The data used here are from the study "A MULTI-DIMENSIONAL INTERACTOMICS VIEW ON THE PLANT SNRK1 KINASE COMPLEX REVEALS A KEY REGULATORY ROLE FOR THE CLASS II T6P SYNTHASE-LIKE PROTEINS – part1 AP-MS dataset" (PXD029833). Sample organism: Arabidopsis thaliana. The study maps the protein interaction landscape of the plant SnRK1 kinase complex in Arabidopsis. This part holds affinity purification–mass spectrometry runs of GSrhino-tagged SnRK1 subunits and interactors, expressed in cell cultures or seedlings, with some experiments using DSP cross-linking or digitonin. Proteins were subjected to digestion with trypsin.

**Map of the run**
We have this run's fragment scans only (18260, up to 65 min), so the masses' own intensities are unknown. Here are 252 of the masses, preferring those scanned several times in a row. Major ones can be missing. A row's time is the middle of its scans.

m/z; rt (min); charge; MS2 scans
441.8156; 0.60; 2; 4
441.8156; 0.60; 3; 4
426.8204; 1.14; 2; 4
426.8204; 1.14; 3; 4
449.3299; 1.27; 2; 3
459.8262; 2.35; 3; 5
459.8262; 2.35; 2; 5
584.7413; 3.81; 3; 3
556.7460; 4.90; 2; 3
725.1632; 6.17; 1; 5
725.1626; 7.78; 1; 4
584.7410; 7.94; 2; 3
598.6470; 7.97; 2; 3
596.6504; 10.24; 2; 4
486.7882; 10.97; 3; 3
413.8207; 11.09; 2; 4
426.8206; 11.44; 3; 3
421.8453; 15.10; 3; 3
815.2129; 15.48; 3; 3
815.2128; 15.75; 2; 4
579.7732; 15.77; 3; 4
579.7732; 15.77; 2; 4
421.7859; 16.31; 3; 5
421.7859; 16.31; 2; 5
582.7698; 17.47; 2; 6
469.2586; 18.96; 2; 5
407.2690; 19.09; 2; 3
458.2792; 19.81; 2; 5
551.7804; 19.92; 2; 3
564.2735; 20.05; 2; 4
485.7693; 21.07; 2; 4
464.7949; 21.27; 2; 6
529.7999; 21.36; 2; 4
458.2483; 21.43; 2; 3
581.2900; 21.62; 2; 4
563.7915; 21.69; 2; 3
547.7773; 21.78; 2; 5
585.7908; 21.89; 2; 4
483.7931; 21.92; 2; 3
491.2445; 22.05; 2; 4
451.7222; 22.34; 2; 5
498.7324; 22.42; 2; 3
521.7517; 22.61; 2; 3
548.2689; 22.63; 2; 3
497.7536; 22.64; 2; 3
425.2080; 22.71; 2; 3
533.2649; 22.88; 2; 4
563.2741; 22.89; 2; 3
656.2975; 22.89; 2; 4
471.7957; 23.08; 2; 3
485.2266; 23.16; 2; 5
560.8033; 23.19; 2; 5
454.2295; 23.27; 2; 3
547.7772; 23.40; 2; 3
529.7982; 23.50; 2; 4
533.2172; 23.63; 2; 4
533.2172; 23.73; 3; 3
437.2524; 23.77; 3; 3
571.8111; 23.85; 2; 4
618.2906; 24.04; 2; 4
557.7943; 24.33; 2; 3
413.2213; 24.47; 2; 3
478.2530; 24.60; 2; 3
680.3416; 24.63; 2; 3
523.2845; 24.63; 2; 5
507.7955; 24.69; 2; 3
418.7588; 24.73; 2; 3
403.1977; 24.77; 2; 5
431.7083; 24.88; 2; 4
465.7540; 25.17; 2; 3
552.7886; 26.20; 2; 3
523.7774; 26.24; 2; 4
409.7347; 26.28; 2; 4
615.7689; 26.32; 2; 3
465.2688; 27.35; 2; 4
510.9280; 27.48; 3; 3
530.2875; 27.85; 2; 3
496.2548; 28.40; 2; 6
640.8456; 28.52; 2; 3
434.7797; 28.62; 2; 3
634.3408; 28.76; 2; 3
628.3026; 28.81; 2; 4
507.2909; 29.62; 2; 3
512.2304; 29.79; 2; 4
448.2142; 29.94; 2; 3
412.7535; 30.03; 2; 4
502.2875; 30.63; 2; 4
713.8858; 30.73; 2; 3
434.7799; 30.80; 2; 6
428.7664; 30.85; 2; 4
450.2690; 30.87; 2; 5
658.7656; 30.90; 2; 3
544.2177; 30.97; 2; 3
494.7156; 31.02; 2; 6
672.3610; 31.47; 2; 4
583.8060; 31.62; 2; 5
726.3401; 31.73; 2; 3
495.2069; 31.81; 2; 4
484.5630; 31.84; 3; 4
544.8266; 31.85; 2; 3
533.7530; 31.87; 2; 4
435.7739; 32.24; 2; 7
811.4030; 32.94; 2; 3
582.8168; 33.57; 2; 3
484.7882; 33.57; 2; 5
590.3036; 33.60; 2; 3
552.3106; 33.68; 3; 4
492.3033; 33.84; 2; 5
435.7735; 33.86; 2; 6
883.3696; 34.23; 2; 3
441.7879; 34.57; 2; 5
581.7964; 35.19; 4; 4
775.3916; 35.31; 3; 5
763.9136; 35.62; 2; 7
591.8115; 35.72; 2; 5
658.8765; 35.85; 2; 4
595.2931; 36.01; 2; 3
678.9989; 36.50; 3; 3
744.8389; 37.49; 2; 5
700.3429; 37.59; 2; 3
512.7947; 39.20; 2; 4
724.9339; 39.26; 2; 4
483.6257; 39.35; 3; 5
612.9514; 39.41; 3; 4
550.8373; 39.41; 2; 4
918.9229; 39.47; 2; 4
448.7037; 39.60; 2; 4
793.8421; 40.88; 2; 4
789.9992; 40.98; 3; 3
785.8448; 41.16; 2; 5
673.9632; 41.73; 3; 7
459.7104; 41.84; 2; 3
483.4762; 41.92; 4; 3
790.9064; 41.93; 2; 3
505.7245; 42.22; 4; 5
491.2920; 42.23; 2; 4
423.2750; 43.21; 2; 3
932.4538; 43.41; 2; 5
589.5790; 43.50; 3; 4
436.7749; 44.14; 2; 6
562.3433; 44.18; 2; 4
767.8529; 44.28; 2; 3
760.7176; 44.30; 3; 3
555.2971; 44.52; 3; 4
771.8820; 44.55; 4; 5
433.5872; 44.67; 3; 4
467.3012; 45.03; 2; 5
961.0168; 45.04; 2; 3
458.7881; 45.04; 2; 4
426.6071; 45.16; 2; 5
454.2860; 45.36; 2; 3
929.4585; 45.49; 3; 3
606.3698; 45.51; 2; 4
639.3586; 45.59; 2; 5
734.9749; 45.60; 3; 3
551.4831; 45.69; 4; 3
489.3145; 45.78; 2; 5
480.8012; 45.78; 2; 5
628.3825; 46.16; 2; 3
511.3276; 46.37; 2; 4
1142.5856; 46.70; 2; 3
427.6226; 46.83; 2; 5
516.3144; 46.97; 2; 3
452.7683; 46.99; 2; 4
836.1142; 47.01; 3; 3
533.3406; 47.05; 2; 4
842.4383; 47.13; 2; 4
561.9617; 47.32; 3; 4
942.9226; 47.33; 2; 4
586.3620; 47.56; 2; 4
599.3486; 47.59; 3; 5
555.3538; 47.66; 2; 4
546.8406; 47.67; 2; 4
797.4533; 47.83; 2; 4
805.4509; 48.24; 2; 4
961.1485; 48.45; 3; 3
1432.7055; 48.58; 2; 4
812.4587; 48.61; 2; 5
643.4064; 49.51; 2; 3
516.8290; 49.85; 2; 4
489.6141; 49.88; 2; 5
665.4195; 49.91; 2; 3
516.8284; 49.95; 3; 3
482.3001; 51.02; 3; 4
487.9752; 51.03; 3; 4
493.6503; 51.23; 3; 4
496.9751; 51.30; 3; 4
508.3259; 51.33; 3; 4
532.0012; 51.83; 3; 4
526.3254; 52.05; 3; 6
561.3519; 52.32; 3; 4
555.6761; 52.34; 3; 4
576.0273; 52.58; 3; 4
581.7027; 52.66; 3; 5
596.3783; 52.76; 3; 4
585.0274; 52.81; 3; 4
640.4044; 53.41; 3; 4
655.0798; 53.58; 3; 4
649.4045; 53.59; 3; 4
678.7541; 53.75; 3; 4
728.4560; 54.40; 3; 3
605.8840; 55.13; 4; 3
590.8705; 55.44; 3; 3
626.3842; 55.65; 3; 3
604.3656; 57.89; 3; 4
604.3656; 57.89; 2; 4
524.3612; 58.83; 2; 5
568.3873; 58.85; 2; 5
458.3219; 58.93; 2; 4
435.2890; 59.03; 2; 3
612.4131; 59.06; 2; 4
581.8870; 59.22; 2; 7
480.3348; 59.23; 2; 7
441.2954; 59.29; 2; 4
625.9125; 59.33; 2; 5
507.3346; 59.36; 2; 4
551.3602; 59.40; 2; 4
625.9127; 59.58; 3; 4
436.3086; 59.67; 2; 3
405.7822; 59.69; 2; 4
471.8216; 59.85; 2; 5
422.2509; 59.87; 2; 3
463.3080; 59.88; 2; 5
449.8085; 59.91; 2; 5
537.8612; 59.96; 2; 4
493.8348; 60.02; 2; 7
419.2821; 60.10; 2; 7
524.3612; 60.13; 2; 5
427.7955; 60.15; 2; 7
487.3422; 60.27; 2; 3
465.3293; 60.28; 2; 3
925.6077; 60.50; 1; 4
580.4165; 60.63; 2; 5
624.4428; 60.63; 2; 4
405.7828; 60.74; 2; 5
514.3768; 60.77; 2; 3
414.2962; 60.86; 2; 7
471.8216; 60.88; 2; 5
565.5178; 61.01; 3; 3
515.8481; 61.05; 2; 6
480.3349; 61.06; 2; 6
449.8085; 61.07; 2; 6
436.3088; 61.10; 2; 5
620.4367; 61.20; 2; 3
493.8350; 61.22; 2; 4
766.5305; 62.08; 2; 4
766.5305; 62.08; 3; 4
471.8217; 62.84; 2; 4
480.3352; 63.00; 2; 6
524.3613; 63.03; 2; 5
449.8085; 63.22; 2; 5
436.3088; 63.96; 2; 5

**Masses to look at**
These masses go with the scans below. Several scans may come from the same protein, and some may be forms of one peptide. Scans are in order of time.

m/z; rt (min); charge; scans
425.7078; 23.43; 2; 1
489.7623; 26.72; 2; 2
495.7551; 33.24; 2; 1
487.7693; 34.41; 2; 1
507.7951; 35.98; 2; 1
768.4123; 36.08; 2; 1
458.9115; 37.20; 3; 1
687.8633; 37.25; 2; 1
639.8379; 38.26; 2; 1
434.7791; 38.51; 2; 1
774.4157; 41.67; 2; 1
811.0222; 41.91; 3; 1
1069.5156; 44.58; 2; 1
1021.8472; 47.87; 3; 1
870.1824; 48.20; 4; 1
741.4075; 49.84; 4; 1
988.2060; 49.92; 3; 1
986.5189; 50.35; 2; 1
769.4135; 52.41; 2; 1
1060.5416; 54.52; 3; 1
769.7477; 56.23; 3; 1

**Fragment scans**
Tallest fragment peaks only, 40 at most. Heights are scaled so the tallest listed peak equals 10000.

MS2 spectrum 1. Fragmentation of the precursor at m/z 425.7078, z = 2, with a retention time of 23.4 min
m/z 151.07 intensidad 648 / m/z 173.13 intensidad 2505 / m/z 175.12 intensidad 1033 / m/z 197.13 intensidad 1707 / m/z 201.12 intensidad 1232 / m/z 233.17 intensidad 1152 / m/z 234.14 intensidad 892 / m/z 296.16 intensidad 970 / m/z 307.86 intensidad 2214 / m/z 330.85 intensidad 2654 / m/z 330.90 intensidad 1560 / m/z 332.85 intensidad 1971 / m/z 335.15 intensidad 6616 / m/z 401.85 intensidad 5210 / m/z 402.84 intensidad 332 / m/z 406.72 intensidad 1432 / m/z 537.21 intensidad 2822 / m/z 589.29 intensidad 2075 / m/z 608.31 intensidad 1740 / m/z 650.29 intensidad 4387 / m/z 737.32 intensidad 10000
Top hit: ISLSDC(+57.02)R
Confidence: 99%
Source protein: Leucine-rich repeat (LRR) family protein (At5g22320, A0A5S9Y680)
Marked peaks:
175.12  y1
335.15  y2
537.21  y4
650.29  y5
737.32  y6
201.12  b2
173.13  a2

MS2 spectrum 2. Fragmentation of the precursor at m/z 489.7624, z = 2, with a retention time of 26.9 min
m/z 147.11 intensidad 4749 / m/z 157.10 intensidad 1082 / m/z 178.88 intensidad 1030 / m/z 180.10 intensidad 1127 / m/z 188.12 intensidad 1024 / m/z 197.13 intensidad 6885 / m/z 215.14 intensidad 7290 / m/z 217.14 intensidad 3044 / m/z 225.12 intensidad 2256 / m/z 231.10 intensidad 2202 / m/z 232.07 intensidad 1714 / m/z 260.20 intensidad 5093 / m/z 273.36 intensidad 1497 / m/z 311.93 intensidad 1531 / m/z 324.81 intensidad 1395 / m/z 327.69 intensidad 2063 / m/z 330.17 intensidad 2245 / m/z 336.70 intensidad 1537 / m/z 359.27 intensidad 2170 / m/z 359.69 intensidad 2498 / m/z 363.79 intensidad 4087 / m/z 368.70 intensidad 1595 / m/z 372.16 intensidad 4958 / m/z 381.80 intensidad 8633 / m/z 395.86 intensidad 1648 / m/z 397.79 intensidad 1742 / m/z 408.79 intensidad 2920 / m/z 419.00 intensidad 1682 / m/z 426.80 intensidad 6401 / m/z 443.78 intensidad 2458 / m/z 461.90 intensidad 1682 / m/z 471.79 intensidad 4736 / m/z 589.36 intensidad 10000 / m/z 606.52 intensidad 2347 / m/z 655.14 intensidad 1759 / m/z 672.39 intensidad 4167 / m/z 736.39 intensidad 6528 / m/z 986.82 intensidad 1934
Top hit: EIM(+15.99)TEVLK
Confidence: 99%
Source protein: SNF1-related protein kinase catalytic subunit alpha KIN10 (KIN10, Q38997)
Marked peaks:
147.11  y1
260.20  y2
359.27  y3
589.36  y5
736.39  y6
368.70  y6^2
672.39  y6-CH4SO
336.70  y6-CH4SO^2
359.69  y6-H2O^2
225.12  b2-H2O
372.16  b3-H2O
215.14  a2
330.17  int TEV

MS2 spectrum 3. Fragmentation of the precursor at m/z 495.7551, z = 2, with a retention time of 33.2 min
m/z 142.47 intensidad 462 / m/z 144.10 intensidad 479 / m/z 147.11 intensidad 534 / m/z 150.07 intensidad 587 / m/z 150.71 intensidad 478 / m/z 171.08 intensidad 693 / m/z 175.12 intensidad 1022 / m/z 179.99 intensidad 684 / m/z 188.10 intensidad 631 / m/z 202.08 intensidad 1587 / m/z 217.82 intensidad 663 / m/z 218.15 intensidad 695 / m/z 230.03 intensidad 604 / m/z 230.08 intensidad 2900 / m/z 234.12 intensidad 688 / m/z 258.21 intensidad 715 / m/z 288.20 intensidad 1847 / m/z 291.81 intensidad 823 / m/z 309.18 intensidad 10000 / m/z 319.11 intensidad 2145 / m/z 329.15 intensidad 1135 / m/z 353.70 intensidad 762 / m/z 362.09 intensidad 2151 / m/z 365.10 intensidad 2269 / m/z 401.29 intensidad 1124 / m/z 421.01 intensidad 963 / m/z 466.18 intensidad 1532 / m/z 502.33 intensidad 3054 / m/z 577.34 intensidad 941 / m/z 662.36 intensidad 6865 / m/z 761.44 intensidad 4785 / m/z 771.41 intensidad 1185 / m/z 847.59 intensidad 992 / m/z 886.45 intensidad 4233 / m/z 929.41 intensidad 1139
Top hit: NDVC(+57.02)TLLR
Confidence: 99%
Source protein: Pulmonary surfactant-associated protein B (AT9943_LOCUS13360, A0A7G2EQK4)
Marked peaks:
175.12  y1
288.20  y2
401.29  y3
502.33  y4
662.36  y5
761.44  y6
230.08  b2
329.15  b3
202.08  a2

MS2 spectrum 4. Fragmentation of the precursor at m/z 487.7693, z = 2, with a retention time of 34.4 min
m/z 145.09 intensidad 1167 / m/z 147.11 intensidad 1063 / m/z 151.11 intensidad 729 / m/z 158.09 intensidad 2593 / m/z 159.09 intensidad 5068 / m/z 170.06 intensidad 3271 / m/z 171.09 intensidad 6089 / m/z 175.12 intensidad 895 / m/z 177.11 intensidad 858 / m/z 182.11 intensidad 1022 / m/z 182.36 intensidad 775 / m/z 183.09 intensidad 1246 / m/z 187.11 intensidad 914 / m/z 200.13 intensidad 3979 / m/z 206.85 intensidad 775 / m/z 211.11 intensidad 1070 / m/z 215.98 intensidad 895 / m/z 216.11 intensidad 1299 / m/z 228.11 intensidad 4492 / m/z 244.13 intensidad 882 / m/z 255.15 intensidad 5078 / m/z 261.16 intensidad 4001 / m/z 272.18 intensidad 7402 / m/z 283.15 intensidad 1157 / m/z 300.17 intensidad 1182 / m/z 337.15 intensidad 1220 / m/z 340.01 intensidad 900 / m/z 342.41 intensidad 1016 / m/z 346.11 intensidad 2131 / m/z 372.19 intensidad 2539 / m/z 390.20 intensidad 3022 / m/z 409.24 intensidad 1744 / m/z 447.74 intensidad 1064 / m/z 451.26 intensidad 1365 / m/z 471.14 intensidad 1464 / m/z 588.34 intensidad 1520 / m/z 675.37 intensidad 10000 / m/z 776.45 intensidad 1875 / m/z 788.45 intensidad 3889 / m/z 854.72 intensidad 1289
Top hit: WLSVVENK
Confidence: 99%
Source protein: Leucine-rich repeat (LRR) family protein (At5g22320, A0A5S9Y680)
Marked peaks:
147.11  y1
261.16  y2
390.20  y3
588.34  y5
675.37  y6
788.45  y7
300.17  b2
244.13  y2-NH3
372.19  y3-H2O
272.18  a2
187.11  int SV
159.09  imm W

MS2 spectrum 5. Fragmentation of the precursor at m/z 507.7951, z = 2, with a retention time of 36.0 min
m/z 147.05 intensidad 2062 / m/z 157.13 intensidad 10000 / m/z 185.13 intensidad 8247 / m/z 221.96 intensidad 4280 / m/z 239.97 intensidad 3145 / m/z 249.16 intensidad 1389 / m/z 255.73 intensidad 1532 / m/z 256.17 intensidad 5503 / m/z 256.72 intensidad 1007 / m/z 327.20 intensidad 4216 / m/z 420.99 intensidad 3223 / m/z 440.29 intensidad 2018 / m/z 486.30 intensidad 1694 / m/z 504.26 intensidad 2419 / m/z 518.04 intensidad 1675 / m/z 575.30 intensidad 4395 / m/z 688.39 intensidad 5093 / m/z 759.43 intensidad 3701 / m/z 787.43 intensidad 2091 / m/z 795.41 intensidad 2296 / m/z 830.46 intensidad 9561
Top hit: ALAALAIEDK
Confidence: 99%
Source protein: AUGMIN subunit 1 (AUG1, F4IK01)
Marked peaks:
504.26  y4
575.30  y5
688.39  y6
759.43  y7
830.46  y8
185.13  b2
256.17  b3
327.20  b4
440.29  b5
157.13  a2

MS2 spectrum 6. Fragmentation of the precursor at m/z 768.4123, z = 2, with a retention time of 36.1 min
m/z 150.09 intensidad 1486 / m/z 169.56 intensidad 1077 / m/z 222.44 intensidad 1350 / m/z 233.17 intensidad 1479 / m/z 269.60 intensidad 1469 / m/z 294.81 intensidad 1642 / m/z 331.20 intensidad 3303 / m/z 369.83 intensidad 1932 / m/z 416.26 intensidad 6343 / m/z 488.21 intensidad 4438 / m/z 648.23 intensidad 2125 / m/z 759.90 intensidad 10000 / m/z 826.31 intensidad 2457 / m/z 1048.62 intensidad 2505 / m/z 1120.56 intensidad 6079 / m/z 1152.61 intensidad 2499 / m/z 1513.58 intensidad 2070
Top hit: TRDDKYLLDLQR
Confidence: 60%
Source protein: SNF1-related protein kinase catalytic subunit alpha KIN10 (KIN10, Q38997), if the peptide is right
Marked peaks:
416.26  y3
1048.62  y8
488.21  b4
1120.56  b9
759.90  precursor-NH3^2

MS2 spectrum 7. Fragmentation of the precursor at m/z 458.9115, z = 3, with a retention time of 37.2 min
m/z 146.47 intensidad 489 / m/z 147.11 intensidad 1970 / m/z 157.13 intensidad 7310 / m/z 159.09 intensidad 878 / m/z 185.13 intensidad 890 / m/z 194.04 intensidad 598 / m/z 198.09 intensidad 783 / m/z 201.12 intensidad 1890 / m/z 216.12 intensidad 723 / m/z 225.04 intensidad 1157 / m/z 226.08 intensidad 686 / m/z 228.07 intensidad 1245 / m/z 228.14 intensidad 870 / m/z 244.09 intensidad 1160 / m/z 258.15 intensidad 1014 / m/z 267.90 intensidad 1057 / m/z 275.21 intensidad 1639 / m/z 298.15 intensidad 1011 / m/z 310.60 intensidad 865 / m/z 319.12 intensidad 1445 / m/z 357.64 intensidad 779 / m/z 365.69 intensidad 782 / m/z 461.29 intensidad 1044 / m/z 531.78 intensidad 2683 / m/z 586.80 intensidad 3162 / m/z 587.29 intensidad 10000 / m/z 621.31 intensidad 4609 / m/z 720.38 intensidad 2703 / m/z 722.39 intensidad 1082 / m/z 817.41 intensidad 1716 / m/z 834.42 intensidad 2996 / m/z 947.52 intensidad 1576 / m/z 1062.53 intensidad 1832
Top hit: ALQDLNVC(+57.02)WKK
Confidence: 99%
Source protein: SNF1-related protein kinase catalytic subunit alpha KIN10 (KIN10, Q38997)
Marked peaks:
147.11  y1
275.21  y2
461.29  y3
621.31  y4
720.38  y5
834.42  y6
947.52  y7
1062.53  y8
531.78  y8^2
185.13  b2
817.41  y6-NH3
586.80  y9-H2O^2
587.29  y9-NH3^2
157.13  a2
228.14  int LN
244.09  int QD
159.09  imm W

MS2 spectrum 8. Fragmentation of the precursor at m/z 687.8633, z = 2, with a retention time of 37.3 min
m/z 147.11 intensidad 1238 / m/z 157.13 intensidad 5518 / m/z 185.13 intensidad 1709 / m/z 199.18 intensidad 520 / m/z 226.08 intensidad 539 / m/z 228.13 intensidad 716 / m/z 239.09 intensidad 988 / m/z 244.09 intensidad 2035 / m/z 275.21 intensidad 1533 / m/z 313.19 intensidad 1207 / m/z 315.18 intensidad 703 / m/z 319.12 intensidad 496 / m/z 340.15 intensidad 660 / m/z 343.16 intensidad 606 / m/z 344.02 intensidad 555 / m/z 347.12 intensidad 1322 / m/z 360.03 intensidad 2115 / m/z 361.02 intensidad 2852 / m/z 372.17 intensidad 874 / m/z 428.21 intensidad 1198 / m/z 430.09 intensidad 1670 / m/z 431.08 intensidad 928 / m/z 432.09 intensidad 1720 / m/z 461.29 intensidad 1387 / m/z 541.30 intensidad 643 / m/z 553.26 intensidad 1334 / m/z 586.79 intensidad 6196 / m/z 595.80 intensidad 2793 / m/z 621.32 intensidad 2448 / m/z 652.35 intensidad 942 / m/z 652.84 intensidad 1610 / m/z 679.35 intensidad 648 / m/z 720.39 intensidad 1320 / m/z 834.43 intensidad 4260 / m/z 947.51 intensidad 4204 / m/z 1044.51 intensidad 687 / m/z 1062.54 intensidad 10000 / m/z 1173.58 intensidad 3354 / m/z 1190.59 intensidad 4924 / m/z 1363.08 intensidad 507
Same neutral mass as scan 7, in a different charge state and at about the same time. The peaks in common include scan 7's y1, y2, y3, y4, y5, y6, y7 and y8.
Top hit: ALQDLNVC(+57.02)WKK
Confidence: 99%
Source protein: SNF1-related protein kinase catalytic subunit alpha KIN10 (KIN10, Q38997)
Marked peaks:
147.11  y1
275.21  y2
461.29  y3
621.32  y4
720.39  y5
834.43  y6
947.51  y7
1062.54  y8
1190.59  y9
595.80  y9^2
652.35  y10^2
185.13  b2
313.19  b3
428.21  b4
541.30  b5
1173.58  y9-NH3
586.79  y9-H2O^2
157.13  a2
679.35  precursor-NH3^2
228.13  int LN
244.09  int QD
315.18  int WK
319.12  int C(+57.02)W-CO
343.16  int DLN
347.12  int C(+57.02)W

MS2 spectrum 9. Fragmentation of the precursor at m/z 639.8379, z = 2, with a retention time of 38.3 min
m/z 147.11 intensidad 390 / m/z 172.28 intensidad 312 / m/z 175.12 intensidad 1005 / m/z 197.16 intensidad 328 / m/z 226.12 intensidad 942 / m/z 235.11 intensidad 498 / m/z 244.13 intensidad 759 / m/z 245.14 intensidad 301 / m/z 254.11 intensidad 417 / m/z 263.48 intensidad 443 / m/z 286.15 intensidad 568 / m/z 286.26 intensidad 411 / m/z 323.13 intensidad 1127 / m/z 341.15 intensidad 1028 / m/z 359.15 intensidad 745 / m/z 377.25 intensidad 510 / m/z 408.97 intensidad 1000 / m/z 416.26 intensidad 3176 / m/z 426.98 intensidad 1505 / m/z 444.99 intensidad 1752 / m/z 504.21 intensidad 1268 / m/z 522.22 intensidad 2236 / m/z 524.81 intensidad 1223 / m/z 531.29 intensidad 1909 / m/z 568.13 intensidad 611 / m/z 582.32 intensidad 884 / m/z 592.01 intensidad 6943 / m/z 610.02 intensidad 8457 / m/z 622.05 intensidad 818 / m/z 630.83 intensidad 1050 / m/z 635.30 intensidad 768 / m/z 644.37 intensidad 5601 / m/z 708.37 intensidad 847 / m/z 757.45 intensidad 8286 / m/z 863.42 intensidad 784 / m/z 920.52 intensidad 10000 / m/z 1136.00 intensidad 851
Top hit: DDKYLLDLQR
Confidence: 99%
Source protein: SNF1-related protein kinase catalytic subunit alpha KIN10 (KIN10, Q38997)
Marked peaks:
175.12  y1
416.26  y3
531.29  y4
644.37  y5
757.45  y6
920.52  y7
524.81  y8^2
582.32  y9^2
359.15  b3
522.22  b4
635.30  b5
863.42  b7
286.15  y2-NH3
341.15  b3-H2O
504.21  b4-H2O
630.83  precursor-H2O^2
244.13  int DK

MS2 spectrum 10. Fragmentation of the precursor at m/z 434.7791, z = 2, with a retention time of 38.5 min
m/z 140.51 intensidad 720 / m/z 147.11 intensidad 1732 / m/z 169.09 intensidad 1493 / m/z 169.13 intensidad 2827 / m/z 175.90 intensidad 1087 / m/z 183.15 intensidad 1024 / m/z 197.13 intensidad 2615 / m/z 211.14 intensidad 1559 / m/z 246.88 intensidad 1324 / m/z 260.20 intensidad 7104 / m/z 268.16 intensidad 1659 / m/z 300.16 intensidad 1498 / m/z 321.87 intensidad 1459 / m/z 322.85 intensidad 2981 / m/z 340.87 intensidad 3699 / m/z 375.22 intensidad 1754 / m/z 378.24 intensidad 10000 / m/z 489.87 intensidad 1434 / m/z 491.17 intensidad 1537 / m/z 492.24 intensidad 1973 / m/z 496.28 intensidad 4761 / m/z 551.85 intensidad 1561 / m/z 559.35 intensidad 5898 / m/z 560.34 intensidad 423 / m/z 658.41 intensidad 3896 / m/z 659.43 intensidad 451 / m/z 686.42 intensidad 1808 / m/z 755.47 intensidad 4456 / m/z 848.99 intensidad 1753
Top hit: IPVALDLK
Confidence: 99%
Source protein: Ribosomal protein L1p/L10e family (T20N10_10, Q9LXT5)
Marked peaks:
147.11  y1
260.20  y2
375.22  y3
559.35  y5
658.41  y6
755.47  y7
378.24  y7^2
211.14  b2
183.15  a2
169.13  int PV-CO
197.13  int PV
268.16  int PVA
300.16  int ALD
496.28  int PVALD

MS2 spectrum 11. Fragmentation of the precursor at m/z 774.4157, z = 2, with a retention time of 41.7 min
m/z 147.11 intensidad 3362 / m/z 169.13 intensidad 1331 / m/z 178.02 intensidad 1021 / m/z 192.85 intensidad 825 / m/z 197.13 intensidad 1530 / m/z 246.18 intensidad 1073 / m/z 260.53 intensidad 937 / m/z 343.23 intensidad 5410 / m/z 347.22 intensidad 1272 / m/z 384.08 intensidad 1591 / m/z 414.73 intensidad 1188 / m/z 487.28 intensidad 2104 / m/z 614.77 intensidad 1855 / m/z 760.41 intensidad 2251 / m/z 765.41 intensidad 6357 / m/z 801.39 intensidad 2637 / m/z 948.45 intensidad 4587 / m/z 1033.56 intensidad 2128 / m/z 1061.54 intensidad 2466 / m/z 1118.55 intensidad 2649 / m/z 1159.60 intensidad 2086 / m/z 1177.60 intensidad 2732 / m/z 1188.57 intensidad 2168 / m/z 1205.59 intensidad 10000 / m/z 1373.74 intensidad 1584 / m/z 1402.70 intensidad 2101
Top hit: MREIAEAFLGSPVK
Confidence: 99%
Source protein: Heat shock 70 kDa protein 4 (HSP70-4, Q9LHA8)
Marked peaks:
147.11  y1
246.18  y2
343.23  y3
487.28  y5
801.39  b7
948.45  b8
1061.54  b9
1118.55  b10
1205.59  b11
1188.57  b11-NH3
1177.60  a11
765.41  precursor-H2O^2
169.13  int PV-CO
197.13  int PV

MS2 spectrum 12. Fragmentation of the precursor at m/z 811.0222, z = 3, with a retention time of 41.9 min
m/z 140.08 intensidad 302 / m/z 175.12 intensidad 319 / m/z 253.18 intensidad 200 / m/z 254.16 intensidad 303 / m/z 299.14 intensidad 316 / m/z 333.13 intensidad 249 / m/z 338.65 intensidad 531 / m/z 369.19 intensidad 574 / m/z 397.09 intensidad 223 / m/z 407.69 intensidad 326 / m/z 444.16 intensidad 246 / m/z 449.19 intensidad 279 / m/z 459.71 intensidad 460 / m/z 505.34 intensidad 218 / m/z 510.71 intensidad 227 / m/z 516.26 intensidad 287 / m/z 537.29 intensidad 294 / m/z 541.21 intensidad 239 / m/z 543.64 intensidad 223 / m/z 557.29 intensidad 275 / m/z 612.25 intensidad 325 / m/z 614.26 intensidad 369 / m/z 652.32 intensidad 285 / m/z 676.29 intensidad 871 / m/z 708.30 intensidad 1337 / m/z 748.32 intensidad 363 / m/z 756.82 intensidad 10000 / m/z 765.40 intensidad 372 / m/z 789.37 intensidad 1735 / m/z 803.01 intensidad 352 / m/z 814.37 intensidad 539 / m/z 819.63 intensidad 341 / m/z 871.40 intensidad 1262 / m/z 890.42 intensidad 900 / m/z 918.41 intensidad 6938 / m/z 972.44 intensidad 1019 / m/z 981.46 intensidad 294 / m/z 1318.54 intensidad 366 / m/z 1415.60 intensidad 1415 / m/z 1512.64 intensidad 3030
Top hit: unassigned

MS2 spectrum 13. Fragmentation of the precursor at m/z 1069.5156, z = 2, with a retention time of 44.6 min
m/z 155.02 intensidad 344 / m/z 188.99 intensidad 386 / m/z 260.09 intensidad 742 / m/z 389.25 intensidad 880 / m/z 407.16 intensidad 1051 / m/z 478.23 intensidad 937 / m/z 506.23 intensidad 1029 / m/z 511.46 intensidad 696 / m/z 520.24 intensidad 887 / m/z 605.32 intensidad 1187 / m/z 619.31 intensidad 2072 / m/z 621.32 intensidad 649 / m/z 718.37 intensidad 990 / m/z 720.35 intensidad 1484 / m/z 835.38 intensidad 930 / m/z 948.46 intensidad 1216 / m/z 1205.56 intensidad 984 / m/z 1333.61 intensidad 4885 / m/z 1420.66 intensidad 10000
Top hit: VSGDFIVSGAEQLDDTDLTR
Confidence: 99%
Source protein: Mediator-associated protein 2 (At5g64680, F4KF27)
Marked peaks:
389.25  y3
605.32  y5
720.35  y6
835.38  y7
948.46  y8
1205.56  y10
1333.61  y12
1420.66  y13
506.23  b5
619.31  b6
718.37  b7
478.23  a5
260.09  int SGD
407.16  int SGDF

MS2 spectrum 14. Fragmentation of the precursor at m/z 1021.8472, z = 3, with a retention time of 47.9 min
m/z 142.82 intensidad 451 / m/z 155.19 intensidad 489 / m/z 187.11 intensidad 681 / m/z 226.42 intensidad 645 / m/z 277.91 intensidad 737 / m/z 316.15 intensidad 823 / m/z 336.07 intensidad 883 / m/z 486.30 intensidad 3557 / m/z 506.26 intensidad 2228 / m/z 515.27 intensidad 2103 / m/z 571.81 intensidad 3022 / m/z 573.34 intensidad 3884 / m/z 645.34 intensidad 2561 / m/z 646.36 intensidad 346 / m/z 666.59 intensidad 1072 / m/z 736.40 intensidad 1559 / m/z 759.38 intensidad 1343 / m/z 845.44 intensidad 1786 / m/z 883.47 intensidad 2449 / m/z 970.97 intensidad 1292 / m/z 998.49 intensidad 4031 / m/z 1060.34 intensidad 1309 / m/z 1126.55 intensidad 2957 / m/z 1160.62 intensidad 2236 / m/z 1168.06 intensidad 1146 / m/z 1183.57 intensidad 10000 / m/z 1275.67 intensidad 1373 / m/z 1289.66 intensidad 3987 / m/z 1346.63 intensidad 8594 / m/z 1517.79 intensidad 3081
Top hit: RTLSSTAQTTIEIDSLYGGADFYSPITR
Confidence: 90%
Source protein: Heat shock 70 kDa protein 2 (HSP70-2, P22954)
Marked peaks:
486.30  y4
573.34  y5
736.40  y6
883.47  y7
998.49  y8
1126.55  y10
1183.57  y11
1346.63  y12
646.36  b6
845.44  b8
1160.62  b11
1289.66  b12
645.34  b12^2
1517.79  b14
759.38  b14^2
515.27  b10-H2O^2
571.81  b11-H2O^2
316.15  int IDS

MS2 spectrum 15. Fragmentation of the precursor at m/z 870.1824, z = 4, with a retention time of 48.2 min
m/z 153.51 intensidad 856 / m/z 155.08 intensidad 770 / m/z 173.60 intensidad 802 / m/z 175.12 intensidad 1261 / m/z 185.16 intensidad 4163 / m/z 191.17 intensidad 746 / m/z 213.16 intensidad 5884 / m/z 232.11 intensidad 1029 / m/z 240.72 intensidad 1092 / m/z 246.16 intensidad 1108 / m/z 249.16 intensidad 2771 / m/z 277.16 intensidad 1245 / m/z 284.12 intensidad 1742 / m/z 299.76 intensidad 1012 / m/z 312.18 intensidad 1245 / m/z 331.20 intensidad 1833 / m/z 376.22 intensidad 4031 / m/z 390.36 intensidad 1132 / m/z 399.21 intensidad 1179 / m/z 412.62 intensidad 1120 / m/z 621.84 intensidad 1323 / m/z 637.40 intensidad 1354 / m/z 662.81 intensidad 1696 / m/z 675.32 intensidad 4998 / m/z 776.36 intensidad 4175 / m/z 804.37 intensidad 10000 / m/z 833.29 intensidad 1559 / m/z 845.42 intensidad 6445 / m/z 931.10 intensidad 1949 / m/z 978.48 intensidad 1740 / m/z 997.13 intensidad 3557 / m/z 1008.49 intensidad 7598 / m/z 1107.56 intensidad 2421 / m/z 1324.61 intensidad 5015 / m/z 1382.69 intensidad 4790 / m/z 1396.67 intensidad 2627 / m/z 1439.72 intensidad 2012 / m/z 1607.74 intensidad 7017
Top hit: VLYLGAASGTTVSHVSDLVGPEGC(+57.02)VYAVEFSHR
Confidence: 90%
Source protein: rRNA 2'-O-methyltransferase fibrillarin 2 (FIB2, Q94AH9) (or a close relative)
Marked peaks:
175.12  y1
312.18  y2
399.21  y3
675.32  y5
845.42  y7
1008.49  y8
1107.56  y9
1324.61  y11
662.81  y11^2
1607.74  y14
804.37  y14^2
997.13  y29^3
213.16  b2
376.22  b3
185.16  a2
155.08  int GP
249.16  int LY-CO
277.16  int LY
284.12  int GPE

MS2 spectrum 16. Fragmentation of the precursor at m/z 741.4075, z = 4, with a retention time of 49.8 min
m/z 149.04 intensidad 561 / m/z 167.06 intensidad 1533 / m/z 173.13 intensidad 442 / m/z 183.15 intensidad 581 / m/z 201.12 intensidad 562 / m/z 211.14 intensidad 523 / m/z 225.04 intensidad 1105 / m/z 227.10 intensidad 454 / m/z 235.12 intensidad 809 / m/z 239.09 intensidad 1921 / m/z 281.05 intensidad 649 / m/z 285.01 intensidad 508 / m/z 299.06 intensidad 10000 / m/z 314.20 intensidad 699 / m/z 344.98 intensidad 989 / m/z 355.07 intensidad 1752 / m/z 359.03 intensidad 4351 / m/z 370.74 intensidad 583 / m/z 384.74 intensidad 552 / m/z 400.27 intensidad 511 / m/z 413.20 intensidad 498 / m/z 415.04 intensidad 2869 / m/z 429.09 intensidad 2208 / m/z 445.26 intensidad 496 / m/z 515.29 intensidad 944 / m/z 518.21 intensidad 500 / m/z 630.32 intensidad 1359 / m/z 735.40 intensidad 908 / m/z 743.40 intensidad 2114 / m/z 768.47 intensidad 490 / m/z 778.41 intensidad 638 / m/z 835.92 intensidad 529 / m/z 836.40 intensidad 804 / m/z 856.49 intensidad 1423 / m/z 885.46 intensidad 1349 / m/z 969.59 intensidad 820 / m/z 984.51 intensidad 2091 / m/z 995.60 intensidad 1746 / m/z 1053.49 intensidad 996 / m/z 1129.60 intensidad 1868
Top hit: IPLPHPLINPTVDSPEIC(+57.02)LIIDDRPK
Confidence: 99%
Source protein: Ribosomal protein L1p/L10e family (T20N10_10, Q9LXT5)
Marked peaks:
400.27  y3
515.29  y4
630.32  y5
743.40  y6
856.49  y7
1129.60  y9
778.41  y13^2
835.92  y14^2
885.46  y15^2
984.51  y17^2
211.14  b2
768.47  b7
384.74  b7^2
995.60  b9
183.15  a2
445.26  int PLPH

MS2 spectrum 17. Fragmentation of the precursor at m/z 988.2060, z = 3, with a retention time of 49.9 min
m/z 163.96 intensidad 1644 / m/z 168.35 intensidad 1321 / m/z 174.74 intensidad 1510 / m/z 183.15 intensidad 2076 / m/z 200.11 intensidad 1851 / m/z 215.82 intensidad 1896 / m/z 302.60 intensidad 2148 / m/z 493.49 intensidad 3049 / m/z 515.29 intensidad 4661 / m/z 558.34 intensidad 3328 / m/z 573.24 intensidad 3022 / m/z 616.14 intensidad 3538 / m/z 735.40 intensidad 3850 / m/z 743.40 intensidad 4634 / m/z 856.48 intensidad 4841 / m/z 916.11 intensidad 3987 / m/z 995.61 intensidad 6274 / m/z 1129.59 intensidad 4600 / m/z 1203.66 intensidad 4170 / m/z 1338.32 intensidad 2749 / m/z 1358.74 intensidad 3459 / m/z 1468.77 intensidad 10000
The same neutral mass as scan 16, at another charge and at about the same time. The peaks in common include that scan's b9, y4, y6, y7 and y9.
Top hit: IPLPHPLINPTVDSPEIC(+57.02)LIIDDRPK
Confidence: 90%
Source protein: Ribosomal protein L1p/L10e family (T20N10_10, Q9LXT5)
Marked peaks:
515.29  y4
743.40  y6
856.48  y7
1129.59  y9
1468.77  y12
558.34  b5
995.61  b9
183.15  a2

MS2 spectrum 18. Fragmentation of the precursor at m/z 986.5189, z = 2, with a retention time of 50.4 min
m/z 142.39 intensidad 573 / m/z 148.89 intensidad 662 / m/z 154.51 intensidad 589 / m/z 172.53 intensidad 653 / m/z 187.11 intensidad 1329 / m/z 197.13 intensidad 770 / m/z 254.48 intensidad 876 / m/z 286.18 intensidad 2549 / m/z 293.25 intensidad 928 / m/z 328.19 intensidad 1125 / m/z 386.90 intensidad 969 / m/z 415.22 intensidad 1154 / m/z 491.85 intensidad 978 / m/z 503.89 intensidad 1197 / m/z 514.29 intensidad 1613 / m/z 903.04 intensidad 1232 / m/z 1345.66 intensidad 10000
Top hit: SVVIDLPMEVEIGLGGESK
Confidence: 60%
Source protein: Leucine-rich repeat (LRR) family protein (At5g22320, A0A5S9Y680), if the peptide is right
Marked peaks:
1345.66  y13
187.11  b2
286.18  b3
514.29  b5
328.19  int VID

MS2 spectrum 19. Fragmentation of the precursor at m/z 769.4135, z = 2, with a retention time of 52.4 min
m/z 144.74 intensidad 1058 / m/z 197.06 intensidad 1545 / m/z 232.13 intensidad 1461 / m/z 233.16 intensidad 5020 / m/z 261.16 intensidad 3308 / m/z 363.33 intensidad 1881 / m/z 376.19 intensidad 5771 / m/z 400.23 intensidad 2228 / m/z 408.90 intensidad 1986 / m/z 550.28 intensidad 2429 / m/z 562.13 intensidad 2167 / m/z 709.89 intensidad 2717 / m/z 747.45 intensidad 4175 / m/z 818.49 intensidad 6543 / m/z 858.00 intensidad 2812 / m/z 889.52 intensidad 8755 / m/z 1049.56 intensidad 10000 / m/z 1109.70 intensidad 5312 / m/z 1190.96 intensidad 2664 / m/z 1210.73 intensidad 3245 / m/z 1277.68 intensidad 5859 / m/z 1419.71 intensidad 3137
Top hit: FLDLC(+57.02)AAFLAQLR
Confidence: 99%
Source protein: SNF1-related protein kinase catalytic subunit alpha KIN10 (KIN10, Q38997)
Marked peaks:
747.45  y6
818.49  y7
889.52  y8
1049.56  y9
1277.68  y11
261.16  b2
376.19  b3
233.16  a2

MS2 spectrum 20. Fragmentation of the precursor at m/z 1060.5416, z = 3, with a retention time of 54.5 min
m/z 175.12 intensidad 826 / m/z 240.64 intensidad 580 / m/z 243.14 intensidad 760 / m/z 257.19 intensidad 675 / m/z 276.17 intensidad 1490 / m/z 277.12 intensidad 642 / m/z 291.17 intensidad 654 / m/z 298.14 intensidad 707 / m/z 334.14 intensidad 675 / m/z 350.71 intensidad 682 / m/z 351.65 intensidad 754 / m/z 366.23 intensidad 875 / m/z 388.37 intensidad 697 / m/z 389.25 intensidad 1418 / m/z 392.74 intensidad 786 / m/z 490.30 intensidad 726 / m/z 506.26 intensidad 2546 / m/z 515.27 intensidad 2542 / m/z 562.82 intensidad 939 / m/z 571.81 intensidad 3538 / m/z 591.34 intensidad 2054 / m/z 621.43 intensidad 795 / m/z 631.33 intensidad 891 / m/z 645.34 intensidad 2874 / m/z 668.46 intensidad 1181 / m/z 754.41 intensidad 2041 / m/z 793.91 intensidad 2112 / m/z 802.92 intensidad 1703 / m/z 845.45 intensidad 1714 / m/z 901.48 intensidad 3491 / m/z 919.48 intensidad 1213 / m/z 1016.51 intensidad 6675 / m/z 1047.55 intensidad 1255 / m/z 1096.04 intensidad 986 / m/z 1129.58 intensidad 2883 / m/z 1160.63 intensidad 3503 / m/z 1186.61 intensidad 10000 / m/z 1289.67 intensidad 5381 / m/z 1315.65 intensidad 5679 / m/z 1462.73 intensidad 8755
Top hit: RTLSSTAQTTIEIDSLFEGIDFYTTITR
Confidence: 99%
Source protein: Heat shock 70 kDa protein 4 (HSP70-4, Q9LHA8)
Marked peaks:
175.12  y1
276.17  y2
389.25  y3
490.30  y4
591.34  y5
754.41  y6
901.48  y7
1016.51  y8
1129.58  y9
1186.61  y10
1315.65  y11
1462.73  y12
845.45  b8
1047.55  b10
1160.63  b11
1289.67  b12
645.34  b12^2
802.92  b15^2
515.27  b10-H2O^2
571.81  b11-H2O^2
793.91  b15-H2O^2
243.14  int IE
277.12  int FE
334.14  int FEG

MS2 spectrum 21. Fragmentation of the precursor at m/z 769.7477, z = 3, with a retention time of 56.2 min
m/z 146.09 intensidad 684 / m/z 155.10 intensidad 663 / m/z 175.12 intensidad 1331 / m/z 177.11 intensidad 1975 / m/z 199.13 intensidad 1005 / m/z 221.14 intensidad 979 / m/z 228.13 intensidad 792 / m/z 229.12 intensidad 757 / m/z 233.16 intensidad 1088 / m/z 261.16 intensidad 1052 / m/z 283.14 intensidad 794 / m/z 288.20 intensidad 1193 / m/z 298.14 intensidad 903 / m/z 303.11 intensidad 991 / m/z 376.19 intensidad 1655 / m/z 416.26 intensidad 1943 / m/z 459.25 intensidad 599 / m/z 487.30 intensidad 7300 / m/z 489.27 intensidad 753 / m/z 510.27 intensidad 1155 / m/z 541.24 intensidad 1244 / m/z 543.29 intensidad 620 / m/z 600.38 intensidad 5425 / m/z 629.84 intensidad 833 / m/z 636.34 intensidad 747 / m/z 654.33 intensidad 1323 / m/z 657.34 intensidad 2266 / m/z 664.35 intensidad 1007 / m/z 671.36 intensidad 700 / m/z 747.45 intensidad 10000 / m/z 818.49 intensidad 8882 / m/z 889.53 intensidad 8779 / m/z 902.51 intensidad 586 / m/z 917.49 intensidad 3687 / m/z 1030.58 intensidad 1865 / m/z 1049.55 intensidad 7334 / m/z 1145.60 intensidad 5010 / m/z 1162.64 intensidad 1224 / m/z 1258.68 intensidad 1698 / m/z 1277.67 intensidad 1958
Compared with scan 19, the neutral mass is about 769.41 Da heavier. Shared peaks include scan 19's y6, y7, y8, y9 and y11. Moved by the same mass: scan 19's b2 to 1030.58 (b9 here), b3 to 1145.60 (b10 here).
Top hit: VQGPQFLFLDLC(+57.02)AAFLAQLR
Confidence: 99%
Source protein: SNF1-related protein kinase catalytic subunit alpha KIN10 (KIN10, Q38997)
Marked peaks:
175.12  y1
288.20  y2
416.26  y3
487.30  y4
600.38  y5
747.45  y6
818.49  y7
889.53  y8
1049.55  y9
1162.64  y10
1277.67  y11
228.13  b2
510.27  b5
657.34  b6
917.49  b8
1030.58  b9
1145.60  b10
1258.68  b11
229.12  int LD
233.16  int FL-CO
261.16  int FL
283.14  int QGP
303.11  int C(+57.02)AA
376.19  int FLD
489.27  int LFLD

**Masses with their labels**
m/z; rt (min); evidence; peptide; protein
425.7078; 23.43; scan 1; ISLSDC(+57.02)R; Leucine-rich repeat (LRR) family protein (A0A5S9Y680)
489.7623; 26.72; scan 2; EIM(+15.99)TEVLK; KIN10
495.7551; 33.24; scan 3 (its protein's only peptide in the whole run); NDVC(+57.02)TLLR; Pulmonary surfactant-associated protein B (A0A7G2EQK4) (rests on one peptide)
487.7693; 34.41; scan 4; WLSVVENK; Leucine-rich repeat (LRR) family protein (A0A5S9Y680)
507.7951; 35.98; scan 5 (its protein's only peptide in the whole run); ALAALAIEDK; AUG1 (rests on one peptide)
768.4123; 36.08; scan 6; TRDDKYLLDLQR (uncertain); KIN10, if the peptide is right
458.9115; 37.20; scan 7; ALQDLNVC(+57.02)WKK; KIN10
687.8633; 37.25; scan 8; ALQDLNVC(+57.02)WKK; KIN10
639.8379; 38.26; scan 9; DDKYLLDLQR; KIN10
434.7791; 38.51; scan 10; IPVALDLK; Ribosomal protein L1p/L10e family (Q9LXT5)
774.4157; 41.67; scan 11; MREIAEAFLGSPVK; HSP70-4
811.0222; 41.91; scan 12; unassigned; -
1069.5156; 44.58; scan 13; VSGDFIVSGAEQLDDTDLTR; At5g64680
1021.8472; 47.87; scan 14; RTLSSTAQTTIEIDSLYGGADFYSPITR; HSP70-2
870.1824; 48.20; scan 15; VLYLGAASGTTVSHVSDLVGPEGC(+57.02)VYAVEFSHR; FIB2 (or a close relative)
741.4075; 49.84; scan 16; IPLPHPLINPTVDSPEIC(+57.02)LIIDDRPK; Ribosomal protein L1p/L10e family (Q9LXT5)
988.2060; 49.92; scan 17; IPLPHPLINPTVDSPEIC(+57.02)LIIDDRPK; Ribosomal protein L1p/L10e family (Q9LXT5)
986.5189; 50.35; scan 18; SVVIDLPMEVEIGLGGESK (uncertain); Leucine-rich repeat (LRR) family protein (A0A5S9Y680), if the peptide is right
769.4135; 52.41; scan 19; FLDLC(+57.02)AAFLAQLR; KIN10
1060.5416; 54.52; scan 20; RTLSSTAQTTIEIDSLFEGIDFYTTITR; HSP70-4
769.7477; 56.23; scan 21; VQGPQFLFLDLC(+57.02)AAFLAQLR; KIN10

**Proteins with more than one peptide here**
- Scans 1 and 4: 2 peptides of Leucine-rich repeat (LRR) family protein (At5g22320, A0A5S9Y680). These scans cover residues 67-74 and 157-163 of its 452 residues. Scan 18 may belong here too.
- Scans 2, 7, 8, 9, 19 and 21: 5 peptides of SNF1-related protein kinase catalytic subunit alpha KIN10 (KIN10, Q38997). These scans cover residues 403-421 and 481-510 of its 512 residues. Scan 6 may belong here too.
- Scans 10, 16 and 17: 2 peptides of Ribosomal protein L1p/L10e family (T20N10_10, Q9LXT5). These scans cover residues 78-103 and 175-182 of its 446 residues.
- Scans 11 and 20: 2 peptides of Heat shock 70 kDa protein 4 (HSP70-4, Q9LHA8). These scans cover residues 131-144 and 278-305 of its 650 residues.